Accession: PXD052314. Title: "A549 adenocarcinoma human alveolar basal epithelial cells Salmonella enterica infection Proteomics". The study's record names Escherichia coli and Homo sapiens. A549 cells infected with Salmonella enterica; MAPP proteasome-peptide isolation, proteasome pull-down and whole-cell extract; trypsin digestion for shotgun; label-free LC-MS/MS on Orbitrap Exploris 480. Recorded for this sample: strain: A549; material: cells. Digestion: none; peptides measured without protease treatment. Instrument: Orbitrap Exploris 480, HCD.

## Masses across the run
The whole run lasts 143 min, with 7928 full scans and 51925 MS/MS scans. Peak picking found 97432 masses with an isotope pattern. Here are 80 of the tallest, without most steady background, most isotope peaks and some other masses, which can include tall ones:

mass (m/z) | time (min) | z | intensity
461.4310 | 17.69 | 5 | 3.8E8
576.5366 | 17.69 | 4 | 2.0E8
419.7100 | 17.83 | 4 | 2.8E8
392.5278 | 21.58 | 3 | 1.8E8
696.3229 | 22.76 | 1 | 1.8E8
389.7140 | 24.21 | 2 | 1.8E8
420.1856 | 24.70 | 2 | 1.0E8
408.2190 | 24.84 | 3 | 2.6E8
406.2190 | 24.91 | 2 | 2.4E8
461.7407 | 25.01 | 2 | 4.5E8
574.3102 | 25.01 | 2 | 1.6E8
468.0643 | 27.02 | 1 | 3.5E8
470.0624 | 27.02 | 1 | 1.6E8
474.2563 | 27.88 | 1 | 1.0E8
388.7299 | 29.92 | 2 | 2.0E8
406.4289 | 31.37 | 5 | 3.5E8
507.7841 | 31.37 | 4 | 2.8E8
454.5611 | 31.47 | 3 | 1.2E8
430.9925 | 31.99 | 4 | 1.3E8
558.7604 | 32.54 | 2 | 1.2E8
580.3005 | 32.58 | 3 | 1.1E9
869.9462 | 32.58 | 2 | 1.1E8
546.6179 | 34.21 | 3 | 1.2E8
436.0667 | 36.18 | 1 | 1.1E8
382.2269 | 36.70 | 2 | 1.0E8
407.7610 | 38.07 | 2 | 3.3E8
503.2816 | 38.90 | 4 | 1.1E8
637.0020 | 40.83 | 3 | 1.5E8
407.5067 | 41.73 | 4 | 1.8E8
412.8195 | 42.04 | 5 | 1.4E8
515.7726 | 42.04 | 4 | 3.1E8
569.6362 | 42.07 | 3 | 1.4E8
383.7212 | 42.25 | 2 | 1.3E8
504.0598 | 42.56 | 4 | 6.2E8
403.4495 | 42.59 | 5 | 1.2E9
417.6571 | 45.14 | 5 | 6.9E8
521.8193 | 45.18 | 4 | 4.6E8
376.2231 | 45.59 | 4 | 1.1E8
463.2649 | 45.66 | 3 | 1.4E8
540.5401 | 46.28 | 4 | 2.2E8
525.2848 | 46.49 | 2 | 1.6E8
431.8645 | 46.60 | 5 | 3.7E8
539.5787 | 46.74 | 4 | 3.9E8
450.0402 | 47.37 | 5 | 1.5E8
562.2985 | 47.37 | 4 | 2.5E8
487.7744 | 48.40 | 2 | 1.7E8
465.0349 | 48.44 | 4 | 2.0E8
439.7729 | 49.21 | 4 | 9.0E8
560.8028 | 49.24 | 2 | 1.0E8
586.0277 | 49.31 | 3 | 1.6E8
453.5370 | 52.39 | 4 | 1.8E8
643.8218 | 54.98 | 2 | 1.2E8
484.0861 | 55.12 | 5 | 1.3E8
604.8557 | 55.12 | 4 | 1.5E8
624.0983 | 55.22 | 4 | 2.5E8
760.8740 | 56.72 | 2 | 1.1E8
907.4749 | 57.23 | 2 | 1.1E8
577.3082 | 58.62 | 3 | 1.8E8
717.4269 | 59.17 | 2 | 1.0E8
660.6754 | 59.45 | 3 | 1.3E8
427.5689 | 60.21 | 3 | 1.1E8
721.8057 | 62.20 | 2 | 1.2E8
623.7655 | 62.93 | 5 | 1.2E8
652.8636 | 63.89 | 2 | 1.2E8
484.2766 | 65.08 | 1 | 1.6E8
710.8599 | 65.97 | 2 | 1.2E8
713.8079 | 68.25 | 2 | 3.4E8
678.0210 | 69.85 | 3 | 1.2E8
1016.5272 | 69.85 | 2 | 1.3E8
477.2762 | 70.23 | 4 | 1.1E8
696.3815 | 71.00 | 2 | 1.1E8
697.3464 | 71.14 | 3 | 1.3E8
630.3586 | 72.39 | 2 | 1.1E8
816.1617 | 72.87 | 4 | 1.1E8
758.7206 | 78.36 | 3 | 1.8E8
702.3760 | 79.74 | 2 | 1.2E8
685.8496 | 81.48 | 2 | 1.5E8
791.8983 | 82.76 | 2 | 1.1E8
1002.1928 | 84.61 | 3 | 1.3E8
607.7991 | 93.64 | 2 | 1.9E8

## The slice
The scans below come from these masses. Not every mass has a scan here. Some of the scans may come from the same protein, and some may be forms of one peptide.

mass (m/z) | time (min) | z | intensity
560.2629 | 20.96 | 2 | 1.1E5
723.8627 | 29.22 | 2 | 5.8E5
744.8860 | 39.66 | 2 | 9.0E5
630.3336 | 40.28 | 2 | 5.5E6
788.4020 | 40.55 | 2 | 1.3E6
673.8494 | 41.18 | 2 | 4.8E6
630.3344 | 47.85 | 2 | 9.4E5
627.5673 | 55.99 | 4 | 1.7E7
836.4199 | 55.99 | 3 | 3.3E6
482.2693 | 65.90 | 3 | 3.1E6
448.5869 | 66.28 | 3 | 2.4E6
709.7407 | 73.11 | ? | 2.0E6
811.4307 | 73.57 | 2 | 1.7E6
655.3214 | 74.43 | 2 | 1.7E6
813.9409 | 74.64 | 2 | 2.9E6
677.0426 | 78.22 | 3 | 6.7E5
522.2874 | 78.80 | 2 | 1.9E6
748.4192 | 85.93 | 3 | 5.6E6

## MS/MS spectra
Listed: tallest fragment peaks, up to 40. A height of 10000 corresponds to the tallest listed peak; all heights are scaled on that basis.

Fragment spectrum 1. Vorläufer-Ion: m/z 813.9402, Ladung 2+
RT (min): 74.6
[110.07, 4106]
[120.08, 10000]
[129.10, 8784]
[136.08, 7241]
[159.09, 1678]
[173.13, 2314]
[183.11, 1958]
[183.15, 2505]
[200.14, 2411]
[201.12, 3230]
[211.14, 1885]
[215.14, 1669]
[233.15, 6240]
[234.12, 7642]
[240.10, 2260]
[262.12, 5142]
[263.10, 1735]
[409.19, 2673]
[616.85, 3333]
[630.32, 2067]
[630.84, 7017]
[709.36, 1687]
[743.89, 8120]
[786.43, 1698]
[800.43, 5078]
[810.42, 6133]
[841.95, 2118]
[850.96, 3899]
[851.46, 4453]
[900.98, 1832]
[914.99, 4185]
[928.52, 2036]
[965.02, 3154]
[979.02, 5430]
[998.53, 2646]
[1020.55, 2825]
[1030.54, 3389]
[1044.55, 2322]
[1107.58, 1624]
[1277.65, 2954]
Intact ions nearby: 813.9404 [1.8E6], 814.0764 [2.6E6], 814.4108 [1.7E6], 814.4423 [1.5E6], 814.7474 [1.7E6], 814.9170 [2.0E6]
Suggested sequence: NFFTKATPLSSTVTL
Posterior probability: 99%
Protein: Proliferating cell nuclear antigen (PCNA, P12004)
Identified fragments:
imm F: 120.08
y(2)-H2O: 215.14
y(2): 233.15
a(2): 234.12
b(2): 262.12
b(3): 409.19
b(6): 709.36
b(7): 810.42
b(9): 1020.55
b(10): 1107.58
b(12)-H2O: 1277.65

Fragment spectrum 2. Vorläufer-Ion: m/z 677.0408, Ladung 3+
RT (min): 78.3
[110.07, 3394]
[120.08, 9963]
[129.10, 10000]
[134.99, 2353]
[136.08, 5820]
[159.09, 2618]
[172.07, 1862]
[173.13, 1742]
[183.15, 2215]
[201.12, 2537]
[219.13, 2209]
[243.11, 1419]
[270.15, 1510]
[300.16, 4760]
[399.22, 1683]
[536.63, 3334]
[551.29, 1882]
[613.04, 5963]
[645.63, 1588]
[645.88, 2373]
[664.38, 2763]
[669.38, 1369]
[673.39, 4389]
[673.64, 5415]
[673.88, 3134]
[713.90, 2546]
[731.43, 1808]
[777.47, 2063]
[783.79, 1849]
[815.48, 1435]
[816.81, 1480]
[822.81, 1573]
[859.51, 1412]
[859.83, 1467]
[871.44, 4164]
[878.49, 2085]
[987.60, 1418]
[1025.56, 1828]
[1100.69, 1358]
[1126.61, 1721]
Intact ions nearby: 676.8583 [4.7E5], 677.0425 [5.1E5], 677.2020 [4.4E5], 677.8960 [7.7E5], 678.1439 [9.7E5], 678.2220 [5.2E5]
Suggested sequence: ALRYLNFFTKATPLSSTV
Posterior probability: 90%
Protein: Proliferating cell nuclear antigen (PCNA, P12004)
Identified fragments:
imm F: 120.08
imm Y: 136.08
y(2)-H2O: 201.12
y(2): 219.13
int. ATP: 270.15
int. TPLS: 399.22
b(12)++: 713.90
b(6): 731.43
b(7): 878.49
b(8): 1025.56
b(9): 1126.61

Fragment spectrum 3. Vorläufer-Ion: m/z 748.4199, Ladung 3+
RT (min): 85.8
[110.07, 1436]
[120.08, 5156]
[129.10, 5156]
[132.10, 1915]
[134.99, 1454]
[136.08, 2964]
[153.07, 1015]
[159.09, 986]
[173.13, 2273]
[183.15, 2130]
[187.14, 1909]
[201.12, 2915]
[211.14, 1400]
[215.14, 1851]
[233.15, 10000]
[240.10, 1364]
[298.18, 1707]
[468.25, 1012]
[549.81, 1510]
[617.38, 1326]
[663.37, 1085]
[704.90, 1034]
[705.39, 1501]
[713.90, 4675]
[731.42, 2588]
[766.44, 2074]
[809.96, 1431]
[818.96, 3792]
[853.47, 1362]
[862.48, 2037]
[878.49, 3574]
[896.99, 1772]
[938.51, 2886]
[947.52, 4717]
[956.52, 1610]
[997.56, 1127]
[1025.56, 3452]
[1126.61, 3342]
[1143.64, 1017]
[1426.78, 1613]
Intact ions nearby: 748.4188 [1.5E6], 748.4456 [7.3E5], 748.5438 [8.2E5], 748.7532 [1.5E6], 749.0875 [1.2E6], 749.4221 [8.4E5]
Against scan 2, the neutral mass is about 214.14 Da heavier. Recurring here: scan 2's b(6), b(7), b(8), b(9) and b(12)++.
Suggested sequence: ALRYLNFFTKATPLSSTVTL
Posterior probability: 99%
Protein: Proliferating cell nuclear antigen (PCNA, P12004)
Identified fragments:
imm F: 120.08
y(1): 132.10
imm Y: 136.08
int. LS-CO: 173.13
int. PL-CO: 183.15
int. LS: 201.12
int. PL: 211.14
y(2)-H2O: 215.14
y(2): 233.15
int. PLS: 298.18
b(5): 617.38
b(11)++: 663.37
b(12)-H2O++: 704.90
b(12)-H2O++ isotope: 705.39
b(12)++: 713.90
b(6): 731.42
b(14)-H2O++: 809.96
b(14)++: 818.96
b(15)-H2O++: 853.47
b(15)++: 862.48
b(7): 878.49
b(16)-H2O++: 896.99
b(17)-H2O++: 947.52
b(17)++: 956.52
a(8): 997.56
b(8): 1025.56
b(9): 1126.61
b(12): 1426.78

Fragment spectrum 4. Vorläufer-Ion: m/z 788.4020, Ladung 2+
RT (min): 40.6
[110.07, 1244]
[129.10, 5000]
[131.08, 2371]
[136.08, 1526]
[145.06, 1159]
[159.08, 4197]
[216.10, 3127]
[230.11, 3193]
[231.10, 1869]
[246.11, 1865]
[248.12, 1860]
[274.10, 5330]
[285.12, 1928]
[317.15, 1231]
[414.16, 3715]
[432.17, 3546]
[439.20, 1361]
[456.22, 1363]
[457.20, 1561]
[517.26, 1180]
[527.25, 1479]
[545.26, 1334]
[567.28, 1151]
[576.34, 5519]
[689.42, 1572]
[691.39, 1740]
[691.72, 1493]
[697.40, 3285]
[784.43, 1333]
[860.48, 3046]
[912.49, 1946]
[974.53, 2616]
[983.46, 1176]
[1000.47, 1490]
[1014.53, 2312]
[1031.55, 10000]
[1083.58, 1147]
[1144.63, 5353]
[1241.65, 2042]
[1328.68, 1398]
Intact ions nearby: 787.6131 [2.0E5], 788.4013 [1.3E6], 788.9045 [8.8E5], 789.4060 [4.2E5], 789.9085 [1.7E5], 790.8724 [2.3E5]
Suggested sequence: SASGELGNGNIKLSQT
Posterior probability: 99%
Protein: Proliferating cell nuclear antigen (PCNA, P12004)
Identified fragments:
a(2): 131.08
int. SG: 145.06
b(2): 159.08
int. SQ: 216.10
y(2)-H2O: 230.11
y(2)-NH3: 231.10
b(3): 246.11
y(2): 248.12
int. SGE: 274.10
b(4)-H2O: 285.12
y(3)-H2O: 317.15
b(5)-H2O: 414.16
b(5): 432.17
a(6): 517.26
b(6)-H2O: 527.25
b(6): 545.26
y(5): 576.34
y(6): 689.42
y(8): 860.48
y(9): 974.53
b(11): 1000.47
y(10): 1031.55
y(11): 1144.63
b(13): 1241.65
b(14): 1328.68

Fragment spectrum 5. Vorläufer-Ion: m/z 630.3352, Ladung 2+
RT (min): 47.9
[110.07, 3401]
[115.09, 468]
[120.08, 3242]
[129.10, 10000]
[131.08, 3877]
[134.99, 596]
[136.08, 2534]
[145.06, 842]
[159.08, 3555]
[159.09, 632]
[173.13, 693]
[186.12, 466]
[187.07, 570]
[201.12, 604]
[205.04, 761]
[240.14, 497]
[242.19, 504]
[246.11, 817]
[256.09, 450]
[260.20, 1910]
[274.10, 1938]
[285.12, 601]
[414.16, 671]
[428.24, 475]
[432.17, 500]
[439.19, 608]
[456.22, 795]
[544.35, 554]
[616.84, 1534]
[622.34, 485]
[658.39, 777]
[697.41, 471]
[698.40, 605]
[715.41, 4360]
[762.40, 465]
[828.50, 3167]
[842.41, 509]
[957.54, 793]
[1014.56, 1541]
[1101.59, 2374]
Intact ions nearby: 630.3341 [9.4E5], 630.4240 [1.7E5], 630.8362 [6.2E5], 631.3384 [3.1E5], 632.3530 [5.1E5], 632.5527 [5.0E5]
Compared with scan 4, this peptide measures about 316.13 Da lighter. Shared peaks include that scan's b(2), b(3) and b(5). Moved by the same mass: scan 4's y(5) to 260.20 (y(2) here), y(9) to 658.39 (y(6) here), y(10) to 715.41 (y(7) here), y(11) to 828.50 (y(8) here).
Suggested sequence: SASGELGNGNIKL
Posterior probability: 99%
Protein: Proliferating cell nuclear antigen (PCNA, P12004)
Identified fragments:
a(2): 131.08
int. SG: 145.06
b(2): 159.08
int. GE: 187.07
y(2)-H2O: 242.19
b(3): 246.11
int. SGE-H2O: 256.09
y(2): 260.20
int. SGE: 274.10
b(4)-H2O: 285.12
b(5)-H2O: 414.16
b(5): 432.17
y(6): 658.39
y(7): 715.41
y(8): 828.50
y(9): 957.54
y(10): 1014.56
y(11): 1101.59

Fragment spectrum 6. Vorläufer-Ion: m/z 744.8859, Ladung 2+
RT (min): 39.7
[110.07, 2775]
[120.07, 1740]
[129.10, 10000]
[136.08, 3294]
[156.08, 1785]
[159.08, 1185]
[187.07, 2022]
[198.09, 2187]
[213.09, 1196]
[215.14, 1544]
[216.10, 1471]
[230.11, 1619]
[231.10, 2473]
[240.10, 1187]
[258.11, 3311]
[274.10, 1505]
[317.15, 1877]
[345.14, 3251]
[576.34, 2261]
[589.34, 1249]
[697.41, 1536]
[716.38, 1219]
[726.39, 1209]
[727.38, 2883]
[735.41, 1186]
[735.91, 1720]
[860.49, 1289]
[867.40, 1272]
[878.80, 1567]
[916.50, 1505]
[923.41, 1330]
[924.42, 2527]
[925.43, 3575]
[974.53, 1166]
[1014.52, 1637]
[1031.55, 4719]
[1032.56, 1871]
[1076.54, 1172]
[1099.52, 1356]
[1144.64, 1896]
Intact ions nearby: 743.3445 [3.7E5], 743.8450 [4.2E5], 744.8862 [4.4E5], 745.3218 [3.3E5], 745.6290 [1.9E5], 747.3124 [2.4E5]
Compared with scan 4, the neutral mass is about 87.03 Da lighter. Shared peaks include scan 4's y(5), y(8), y(9), y(10) and y(11). Shifted by that mass: that scan's b(3) to 159.08 (b(2) here), b(5) to 345.14 (b(4) here).
Suggested sequence: ASGELGNGNIKLSQT
Posterior probability: 99%
Protein: Proliferating cell nuclear antigen (PCNA, P12004)
Identified fragments:
y(1): 120.07
b(2): 159.08
b(3)-H2O: 198.09
b(3): 216.10
y(2)-H2O: 230.11
y(2)-NH3: 231.10
int. SGE: 274.10
y(3)-H2O: 317.15
b(4): 345.14
y(5): 576.34
y(8): 860.49
y(9): 974.53
y(10)-NH3: 1014.52
y(10): 1031.55
y(11): 1144.64

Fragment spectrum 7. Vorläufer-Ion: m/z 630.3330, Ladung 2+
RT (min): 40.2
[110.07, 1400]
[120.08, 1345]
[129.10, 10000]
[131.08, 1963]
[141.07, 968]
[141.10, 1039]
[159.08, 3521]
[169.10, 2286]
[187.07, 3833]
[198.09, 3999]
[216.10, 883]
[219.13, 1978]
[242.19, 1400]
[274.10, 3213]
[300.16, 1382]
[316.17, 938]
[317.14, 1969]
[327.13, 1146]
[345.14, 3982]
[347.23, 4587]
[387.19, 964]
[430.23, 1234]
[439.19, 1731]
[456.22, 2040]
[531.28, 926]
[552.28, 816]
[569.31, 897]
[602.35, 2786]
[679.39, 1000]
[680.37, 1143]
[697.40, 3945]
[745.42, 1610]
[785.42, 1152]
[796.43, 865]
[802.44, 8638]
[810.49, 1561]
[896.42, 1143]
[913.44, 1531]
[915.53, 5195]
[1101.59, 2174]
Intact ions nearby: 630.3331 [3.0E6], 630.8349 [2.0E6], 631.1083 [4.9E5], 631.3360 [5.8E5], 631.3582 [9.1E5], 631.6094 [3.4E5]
Compared with scan 6, this peptide measures about 229.11 Da lighter. Recurring here: scan 6's b(2), b(3) and b(4). Moved by the same mass: scan 6's y(5) to 347.23 (y(3) here), y(9) to 745.42 (y(7) here), y(10) to 802.44 (y(8) here), y(11) to 915.53 (y(9) here).
Suggested sequence: ASGELGNGNIKLS
Posterior probability: 99%
Protein: Proliferating cell nuclear antigen (PCNA, P12004)
Identified fragments:
a(2): 131.08
b(2)-H2O: 141.07
b(2): 159.08
int. GE: 187.07
b(3)-H2O: 198.09
b(3): 216.10
y(2): 219.13
int. IK: 242.19
int. SGE: 274.10
int. GEL: 300.16
a(4): 317.14
b(4)-H2O: 327.13
b(4): 345.14
y(3): 347.23
int. SGEL: 387.19
y(7): 745.42
y(8)-NH3: 785.42
y(8): 802.44
b(10)-NH3: 896.42
b(10): 913.44
y(9): 915.53
y(11): 1101.59

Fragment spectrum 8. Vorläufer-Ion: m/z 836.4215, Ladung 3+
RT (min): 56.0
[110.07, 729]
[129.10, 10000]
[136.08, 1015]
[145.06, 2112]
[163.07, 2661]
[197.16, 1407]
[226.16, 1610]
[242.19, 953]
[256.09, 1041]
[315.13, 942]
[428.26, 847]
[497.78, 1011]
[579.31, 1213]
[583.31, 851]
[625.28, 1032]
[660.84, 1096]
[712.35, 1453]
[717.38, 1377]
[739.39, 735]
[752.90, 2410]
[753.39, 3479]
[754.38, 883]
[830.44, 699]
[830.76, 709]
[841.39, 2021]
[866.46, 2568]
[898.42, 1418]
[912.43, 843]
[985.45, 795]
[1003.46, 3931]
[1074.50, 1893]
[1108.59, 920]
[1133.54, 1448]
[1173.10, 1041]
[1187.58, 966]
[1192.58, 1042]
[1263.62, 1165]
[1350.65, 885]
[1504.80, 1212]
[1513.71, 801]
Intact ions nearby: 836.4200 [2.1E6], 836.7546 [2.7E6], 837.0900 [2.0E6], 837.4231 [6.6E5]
Suggested sequence: KIADMGHLKYYLAPKIEDEEGS
Posterior probability: 90%
Protein: Proliferating cell nuclear antigen (PCNA, P12004)
Identified fragments:
imm H: 110.07
imm Y: 136.08
y(2)-H2O: 145.06
y(2): 163.07
int. PK: 226.16
b(2): 242.19
b(9)++: 497.78
b(10)++: 579.31
int. PKIED: 583.31
b(11)++: 660.84
int. PKIEDE: 712.35
b(12)++: 717.38
b(13)++: 752.90
b(8): 866.46
y(9)-H2O: 985.45
y(9): 1003.46
y(10): 1074.50
b(19)++: 1108.59
y(20)++: 1133.54
b(20)++: 1173.10
y(11): 1187.58
y(12): 1350.65
b(13): 1504.80
y(13): 1513.71

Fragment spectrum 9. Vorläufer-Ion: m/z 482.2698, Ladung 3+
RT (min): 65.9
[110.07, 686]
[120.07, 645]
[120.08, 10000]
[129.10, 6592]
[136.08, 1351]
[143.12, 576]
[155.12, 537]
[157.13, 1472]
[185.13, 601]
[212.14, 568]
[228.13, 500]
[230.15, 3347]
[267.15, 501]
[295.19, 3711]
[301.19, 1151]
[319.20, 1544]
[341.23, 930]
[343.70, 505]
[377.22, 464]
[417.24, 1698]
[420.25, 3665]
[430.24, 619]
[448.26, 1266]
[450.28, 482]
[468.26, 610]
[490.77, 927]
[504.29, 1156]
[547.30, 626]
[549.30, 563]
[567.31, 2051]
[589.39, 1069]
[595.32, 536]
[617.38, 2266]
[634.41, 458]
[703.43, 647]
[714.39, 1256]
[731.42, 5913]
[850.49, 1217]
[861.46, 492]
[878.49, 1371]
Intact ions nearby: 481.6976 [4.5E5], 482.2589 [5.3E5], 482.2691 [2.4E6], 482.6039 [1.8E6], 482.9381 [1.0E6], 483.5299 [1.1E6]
Relative to scan 3, the neutral mass is about 798.45 Da lighter. Shared peaks include that scan's b(5), b(6) and b(7).
Suggested sequence: ALRYLNFFTKAT
Posterior probability: 99%
Protein: Proliferating cell nuclear antigen (PCNA, P12004)
Identified fragments:
y(1): 120.07
imm F: 120.08
imm Y: 136.08
a(2): 157.13
b(2): 185.13
int. TK-H2O: 212.14
int. LN: 228.13
int. TK: 230.15
y(3)-H2O: 301.19
y(3): 319.20
b(3): 341.23
int. FTK: 377.22
y(4): 420.25
int. FTKA: 448.26
b(4): 504.29
int. RYLN: 547.30
y(5)-H2O: 549.30
y(5): 567.31
a(5): 589.39
b(5): 617.38
a(6): 703.43
y(6): 714.39
b(6): 731.42
a(7): 850.49
b(7)-NH3: 861.46
b(7): 878.49

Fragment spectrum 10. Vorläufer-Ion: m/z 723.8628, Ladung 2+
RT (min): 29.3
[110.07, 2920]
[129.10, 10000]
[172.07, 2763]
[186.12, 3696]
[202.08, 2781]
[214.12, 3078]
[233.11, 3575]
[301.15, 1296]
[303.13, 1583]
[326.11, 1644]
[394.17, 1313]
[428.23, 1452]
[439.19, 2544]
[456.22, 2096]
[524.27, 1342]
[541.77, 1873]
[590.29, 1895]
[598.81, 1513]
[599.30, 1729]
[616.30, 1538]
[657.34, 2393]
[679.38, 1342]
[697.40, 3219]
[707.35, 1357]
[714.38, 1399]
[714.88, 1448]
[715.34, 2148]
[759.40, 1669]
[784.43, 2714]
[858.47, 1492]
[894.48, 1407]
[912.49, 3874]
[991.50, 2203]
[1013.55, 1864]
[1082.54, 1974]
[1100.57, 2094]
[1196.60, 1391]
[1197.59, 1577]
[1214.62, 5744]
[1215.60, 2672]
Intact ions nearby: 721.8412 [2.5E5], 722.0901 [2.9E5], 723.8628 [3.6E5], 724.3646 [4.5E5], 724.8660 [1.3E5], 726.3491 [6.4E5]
Suggested sequence: GNGNIKLSQTSNVD
Posterior probability: 99%
Protein: Proliferating cell nuclear antigen (PCNA, P12004)
Identified fragments:
b(2): 172.07
int. NV-CO: 186.12
int. SN: 202.08
int. NV: 214.12
y(2): 233.11
int. SNV: 301.15
int. TSN: 303.13
b(4)-NH3: 326.11
a(5): 428.23
b(5)-NH3: 439.19
b(5): 456.22
b(11)-H2O++: 541.77
b(12)-H2O++: 598.81
b(12)-NH3++: 599.30
b(13)++: 657.34
b(7)-H2O: 679.38
b(7): 697.40
p-NH3++: 715.34
b(8): 784.43
b(9)-H2O: 894.48
b(9): 912.49
y(9): 991.50
b(10): 1013.55
b(11)-H2O: 1082.54
b(11): 1100.57
b(12)-H2O: 1196.60
b(12)-NH3: 1197.59
b(12): 1214.62

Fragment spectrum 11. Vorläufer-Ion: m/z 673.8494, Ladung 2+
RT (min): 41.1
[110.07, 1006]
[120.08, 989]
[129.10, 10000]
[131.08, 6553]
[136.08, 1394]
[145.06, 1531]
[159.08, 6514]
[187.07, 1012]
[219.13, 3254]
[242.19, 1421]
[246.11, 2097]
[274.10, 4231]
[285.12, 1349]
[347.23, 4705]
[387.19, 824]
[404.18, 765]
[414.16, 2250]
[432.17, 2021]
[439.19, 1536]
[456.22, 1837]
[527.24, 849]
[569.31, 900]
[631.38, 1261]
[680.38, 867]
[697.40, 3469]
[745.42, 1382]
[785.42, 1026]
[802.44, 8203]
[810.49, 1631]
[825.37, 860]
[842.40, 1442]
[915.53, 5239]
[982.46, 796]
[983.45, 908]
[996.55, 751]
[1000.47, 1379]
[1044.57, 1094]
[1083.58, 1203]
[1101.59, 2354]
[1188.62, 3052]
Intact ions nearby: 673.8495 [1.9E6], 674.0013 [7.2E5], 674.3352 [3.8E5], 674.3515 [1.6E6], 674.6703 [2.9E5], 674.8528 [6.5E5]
Compared with scan 5, the neutral mass is about 87.03 Da heavier. Recurring here: scan 5's b(2), b(3) and b(5). Shifted by that mass: scan 5's y(2) to 347.23 (y(3) here), y(6) to 745.42 (y(7) here), y(7) to 802.44 (y(8) here), y(8) to 915.53 (y(9) here), y(9) to 1044.57 (y(10) here).
Suggested sequence: SASGELGNGNIKLS
Posterior probability: 99%
Protein: Proliferating cell nuclear antigen (PCNA, P12004)
Identified fragments:
a(2): 131.08
int. SG: 145.06
b(2): 159.08
int. GE: 187.07
y(2): 219.13
int. IK: 242.19
b(3): 246.11
int. SGE: 274.10
b(4)-H2O: 285.12
y(3): 347.23
a(5): 404.18
b(5)-H2O: 414.16
b(5): 432.17
b(6)-H2O: 527.24
y(6): 631.38
y(7): 745.42
y(8)-NH3: 785.42
y(8): 802.44
y(9): 915.53
b(11)-H2O: 982.46
b(11)-NH3: 983.45
b(11): 1000.47
y(10): 1044.57
y(11)-H2O: 1083.58
y(11): 1101.59
y(12): 1188.62

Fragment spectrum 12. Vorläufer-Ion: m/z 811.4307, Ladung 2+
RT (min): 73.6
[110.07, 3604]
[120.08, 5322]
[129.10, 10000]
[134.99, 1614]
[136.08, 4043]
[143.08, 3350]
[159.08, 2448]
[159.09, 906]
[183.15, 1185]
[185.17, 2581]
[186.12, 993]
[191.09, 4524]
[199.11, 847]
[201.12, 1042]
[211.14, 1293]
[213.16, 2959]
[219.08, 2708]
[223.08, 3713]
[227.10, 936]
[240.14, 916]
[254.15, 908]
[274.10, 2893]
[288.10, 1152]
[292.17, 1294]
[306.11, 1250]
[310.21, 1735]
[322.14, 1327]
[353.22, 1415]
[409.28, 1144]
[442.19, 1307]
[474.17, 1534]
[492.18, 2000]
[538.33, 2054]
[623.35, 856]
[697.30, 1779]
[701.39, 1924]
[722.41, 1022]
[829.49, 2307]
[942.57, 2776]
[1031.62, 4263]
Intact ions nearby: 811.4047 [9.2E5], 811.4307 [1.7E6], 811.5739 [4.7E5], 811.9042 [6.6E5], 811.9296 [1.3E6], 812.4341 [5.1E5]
Suggested sequence: SMSADVPLVVEYKIA
Posterior probability: 90%
Protein: Proliferating cell nuclear antigen (PCNA, P12004)
Identified fragments:
imm Y: 136.08
a(2): 191.09
b(2): 219.08
int. SAD: 274.10
b(3)-H2O: 288.10
b(3): 306.11
int. VPL: 310.21
int. VPLV: 409.28
b(5)-H2O: 474.17
b(5): 492.18
int. PLVVE: 538.33
y(5): 623.35
int. PLVVEY: 701.39
y(6): 722.41
y(9): 1031.62

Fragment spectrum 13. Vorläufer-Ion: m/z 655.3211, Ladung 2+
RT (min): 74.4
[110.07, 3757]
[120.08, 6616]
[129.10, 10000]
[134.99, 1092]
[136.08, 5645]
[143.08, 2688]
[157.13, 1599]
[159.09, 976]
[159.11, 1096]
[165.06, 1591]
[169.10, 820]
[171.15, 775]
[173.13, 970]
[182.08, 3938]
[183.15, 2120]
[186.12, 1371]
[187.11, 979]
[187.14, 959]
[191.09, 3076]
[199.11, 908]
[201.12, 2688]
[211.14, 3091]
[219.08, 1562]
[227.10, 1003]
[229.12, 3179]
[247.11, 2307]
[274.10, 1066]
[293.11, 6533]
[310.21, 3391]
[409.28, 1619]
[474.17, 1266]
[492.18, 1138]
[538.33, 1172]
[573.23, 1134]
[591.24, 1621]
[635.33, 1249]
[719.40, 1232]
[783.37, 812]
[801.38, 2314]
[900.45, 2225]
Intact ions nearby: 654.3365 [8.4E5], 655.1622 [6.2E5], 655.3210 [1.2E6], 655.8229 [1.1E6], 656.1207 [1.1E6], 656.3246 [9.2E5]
Relative to scan 12, the neutral mass is about 312.22 Da lighter. Shared peaks include scan 12's b(2) and b(5). Moved by the same mass: that scan's y(9) to 719.40 (y(6) here).
Suggested sequence: SMSADVPLVVEY
Posterior probability: 99%
Protein: Proliferating cell nuclear antigen (PCNA, P12004)
Identified fragments:
imm Y: 136.08
y(1): 182.08
a(2): 191.09
b(2): 219.08
int. SAD: 274.10
y(2)-H2O: 293.11
int. VPL: 310.21
int. VPLV: 409.28
b(5)-H2O: 474.17
b(5): 492.18
int. PLVVE: 538.33
b(6)-H2O: 573.23
b(6): 591.24
y(6): 719.40
b(8)-H2O: 783.37
b(8): 801.38
b(9): 900.45

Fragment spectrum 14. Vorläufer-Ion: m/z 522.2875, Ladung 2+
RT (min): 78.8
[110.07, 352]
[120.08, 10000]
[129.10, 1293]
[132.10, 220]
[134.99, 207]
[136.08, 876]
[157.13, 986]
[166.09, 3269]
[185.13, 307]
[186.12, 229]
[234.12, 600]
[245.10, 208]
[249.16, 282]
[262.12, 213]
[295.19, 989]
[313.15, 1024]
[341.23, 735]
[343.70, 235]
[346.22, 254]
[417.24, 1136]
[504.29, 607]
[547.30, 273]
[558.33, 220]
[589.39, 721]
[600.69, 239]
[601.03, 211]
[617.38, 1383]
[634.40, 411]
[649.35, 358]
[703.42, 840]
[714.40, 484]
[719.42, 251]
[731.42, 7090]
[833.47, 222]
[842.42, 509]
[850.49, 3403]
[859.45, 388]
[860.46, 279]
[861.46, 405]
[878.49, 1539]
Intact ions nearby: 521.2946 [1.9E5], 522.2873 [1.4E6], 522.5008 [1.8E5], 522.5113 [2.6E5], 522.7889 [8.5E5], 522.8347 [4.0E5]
Compared with scan 9, the neutral mass is about 401.23 Da lighter. The peaks in common include that scan's b(2), b(3), b(4), b(5), b(6) and b(7). Moved by the same mass: that scan's y(5) to 166.09 (y(1) here), y(6) to 313.15 (y(2) here).
Suggested sequence: ALRYLNFF
Posterior probability: 99%
Protein: Proliferating cell nuclear antigen (PCNA, P12004)
Identified fragments:
imm F: 120.08
imm Y: 136.08
a(2): 157.13
y(1): 166.09
b(2): 185.13
int. NF-CO: 234.12
int. NF: 262.12
y(2): 313.15
b(3): 341.23
b(4): 504.29
int. RYLN: 547.30
a(5): 589.39
b(5): 617.38
a(6): 703.42
b(6)-NH3: 714.40
b(6): 731.42
y(6)-NH3: 842.42
a(7): 850.49
y(6): 859.45
b(7)-NH3: 861.46
b(7): 878.49

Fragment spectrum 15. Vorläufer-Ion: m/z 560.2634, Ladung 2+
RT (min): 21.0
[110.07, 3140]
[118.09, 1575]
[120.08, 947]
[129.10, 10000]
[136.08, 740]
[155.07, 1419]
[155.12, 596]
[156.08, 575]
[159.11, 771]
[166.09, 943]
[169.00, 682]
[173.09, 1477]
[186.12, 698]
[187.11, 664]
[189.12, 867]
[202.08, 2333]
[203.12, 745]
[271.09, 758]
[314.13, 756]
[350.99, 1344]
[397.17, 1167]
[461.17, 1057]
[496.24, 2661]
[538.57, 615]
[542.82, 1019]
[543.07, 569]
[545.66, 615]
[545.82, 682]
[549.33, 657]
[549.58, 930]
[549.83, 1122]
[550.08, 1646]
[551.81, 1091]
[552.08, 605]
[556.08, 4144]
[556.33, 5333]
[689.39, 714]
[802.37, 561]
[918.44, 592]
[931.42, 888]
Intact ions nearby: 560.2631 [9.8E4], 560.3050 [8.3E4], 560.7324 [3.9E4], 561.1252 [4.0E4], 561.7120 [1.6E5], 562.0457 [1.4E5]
Suggested sequence: SNVDKEEEAV
Posterior probability: 90%
Protein: Proliferating cell nuclear antigen (PCNA, P12004)
Identified fragments:
y(1): 118.09
y(2): 189.12
b(2): 202.08
y(8): 918.44

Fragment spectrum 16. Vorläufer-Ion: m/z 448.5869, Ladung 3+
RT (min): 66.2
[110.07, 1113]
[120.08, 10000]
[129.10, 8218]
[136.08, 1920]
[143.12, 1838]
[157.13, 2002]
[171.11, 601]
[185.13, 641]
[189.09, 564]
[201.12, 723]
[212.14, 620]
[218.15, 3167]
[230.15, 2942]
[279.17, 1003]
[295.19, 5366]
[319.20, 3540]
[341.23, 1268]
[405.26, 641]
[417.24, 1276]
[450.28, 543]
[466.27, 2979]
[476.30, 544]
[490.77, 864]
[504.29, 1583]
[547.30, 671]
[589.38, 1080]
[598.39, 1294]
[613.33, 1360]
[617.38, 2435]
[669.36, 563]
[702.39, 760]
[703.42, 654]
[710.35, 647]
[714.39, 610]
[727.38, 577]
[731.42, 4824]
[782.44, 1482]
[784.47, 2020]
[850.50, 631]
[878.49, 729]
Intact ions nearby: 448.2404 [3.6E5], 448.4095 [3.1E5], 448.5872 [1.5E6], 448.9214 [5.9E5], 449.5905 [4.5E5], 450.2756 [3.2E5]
Compared with scan 9, this peptide measures about 101.05 Da lighter. Recurring here: that scan's b(2), b(3), b(4), b(5), b(6) and b(7). Moved by the same mass: that scan's y(3) to 218.15 (y(2) here), y(4) to 319.20 (y(3) here), y(5) to 466.27 (y(4) here), y(6) to 613.33 (y(5) here).
Suggested sequence: ALRYLNFFTKA
Posterior probability: 99%
Protein: Proliferating cell nuclear antigen (PCNA, P12004)
Identified fragments:
imm F: 120.08
imm Y: 136.08
a(2): 157.13
b(2): 185.13
y(2)-NH3: 201.12
int. TK-H2O: 212.14
y(2): 218.15
int. TK: 230.15
y(3): 319.20
b(3): 341.23
y(4): 466.27
a(4): 476.30
b(4): 504.29
int. RYLN: 547.30
a(5): 589.38
y(5): 613.33
b(5): 617.38
y(6)-NH3: 710.35
b(6)-NH3: 714.39
y(6): 727.38
b(6): 731.42
a(7): 850.50
b(7): 878.49

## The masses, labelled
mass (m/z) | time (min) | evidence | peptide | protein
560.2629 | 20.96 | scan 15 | SNVDKEEEAV | PCNA
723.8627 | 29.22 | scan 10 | GNGNIKLSQTSNVD | PCNA
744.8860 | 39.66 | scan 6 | ASGELGNGNIKLSQT | PCNA
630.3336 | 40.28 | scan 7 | ASGELGNGNIKLS | PCNA
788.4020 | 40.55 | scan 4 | SASGELGNGNIKLSQT | PCNA
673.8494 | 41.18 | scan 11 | SASGELGNGNIKLS | PCNA
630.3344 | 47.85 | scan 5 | SASGELGNGNIKL | PCNA
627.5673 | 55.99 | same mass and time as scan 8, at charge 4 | KIADMGHLKYYLAPKIEDEEGS | PCNA
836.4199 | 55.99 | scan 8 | KIADMGHLKYYLAPKIEDEEGS | PCNA
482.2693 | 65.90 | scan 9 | ALRYLNFFTKAT | PCNA
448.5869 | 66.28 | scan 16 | ALRYLNFFTKA | PCNA
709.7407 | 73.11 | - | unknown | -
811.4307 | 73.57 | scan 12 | SMSADVPLVVEYKIA | PCNA
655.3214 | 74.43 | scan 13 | SMSADVPLVVEY | PCNA
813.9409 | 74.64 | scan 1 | NFFTKATPLSSTVTL | PCNA
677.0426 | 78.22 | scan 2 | ALRYLNFFTKATPLSSTV | PCNA
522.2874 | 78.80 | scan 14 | ALRYLNFF | PCNA
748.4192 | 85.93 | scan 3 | ALRYLNFFTKATPLSSTVTL | PCNA

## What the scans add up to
- Scans 1, 2, 3, 4, 5, 6, 7, 8, 9, 10, 11, 12, 13, 14, 15 and 16: 16 peptides of Proliferating cell nuclear antigen (PCNA, P12004). These scans cover residues 170-195 and 208-261 of its 261 residues.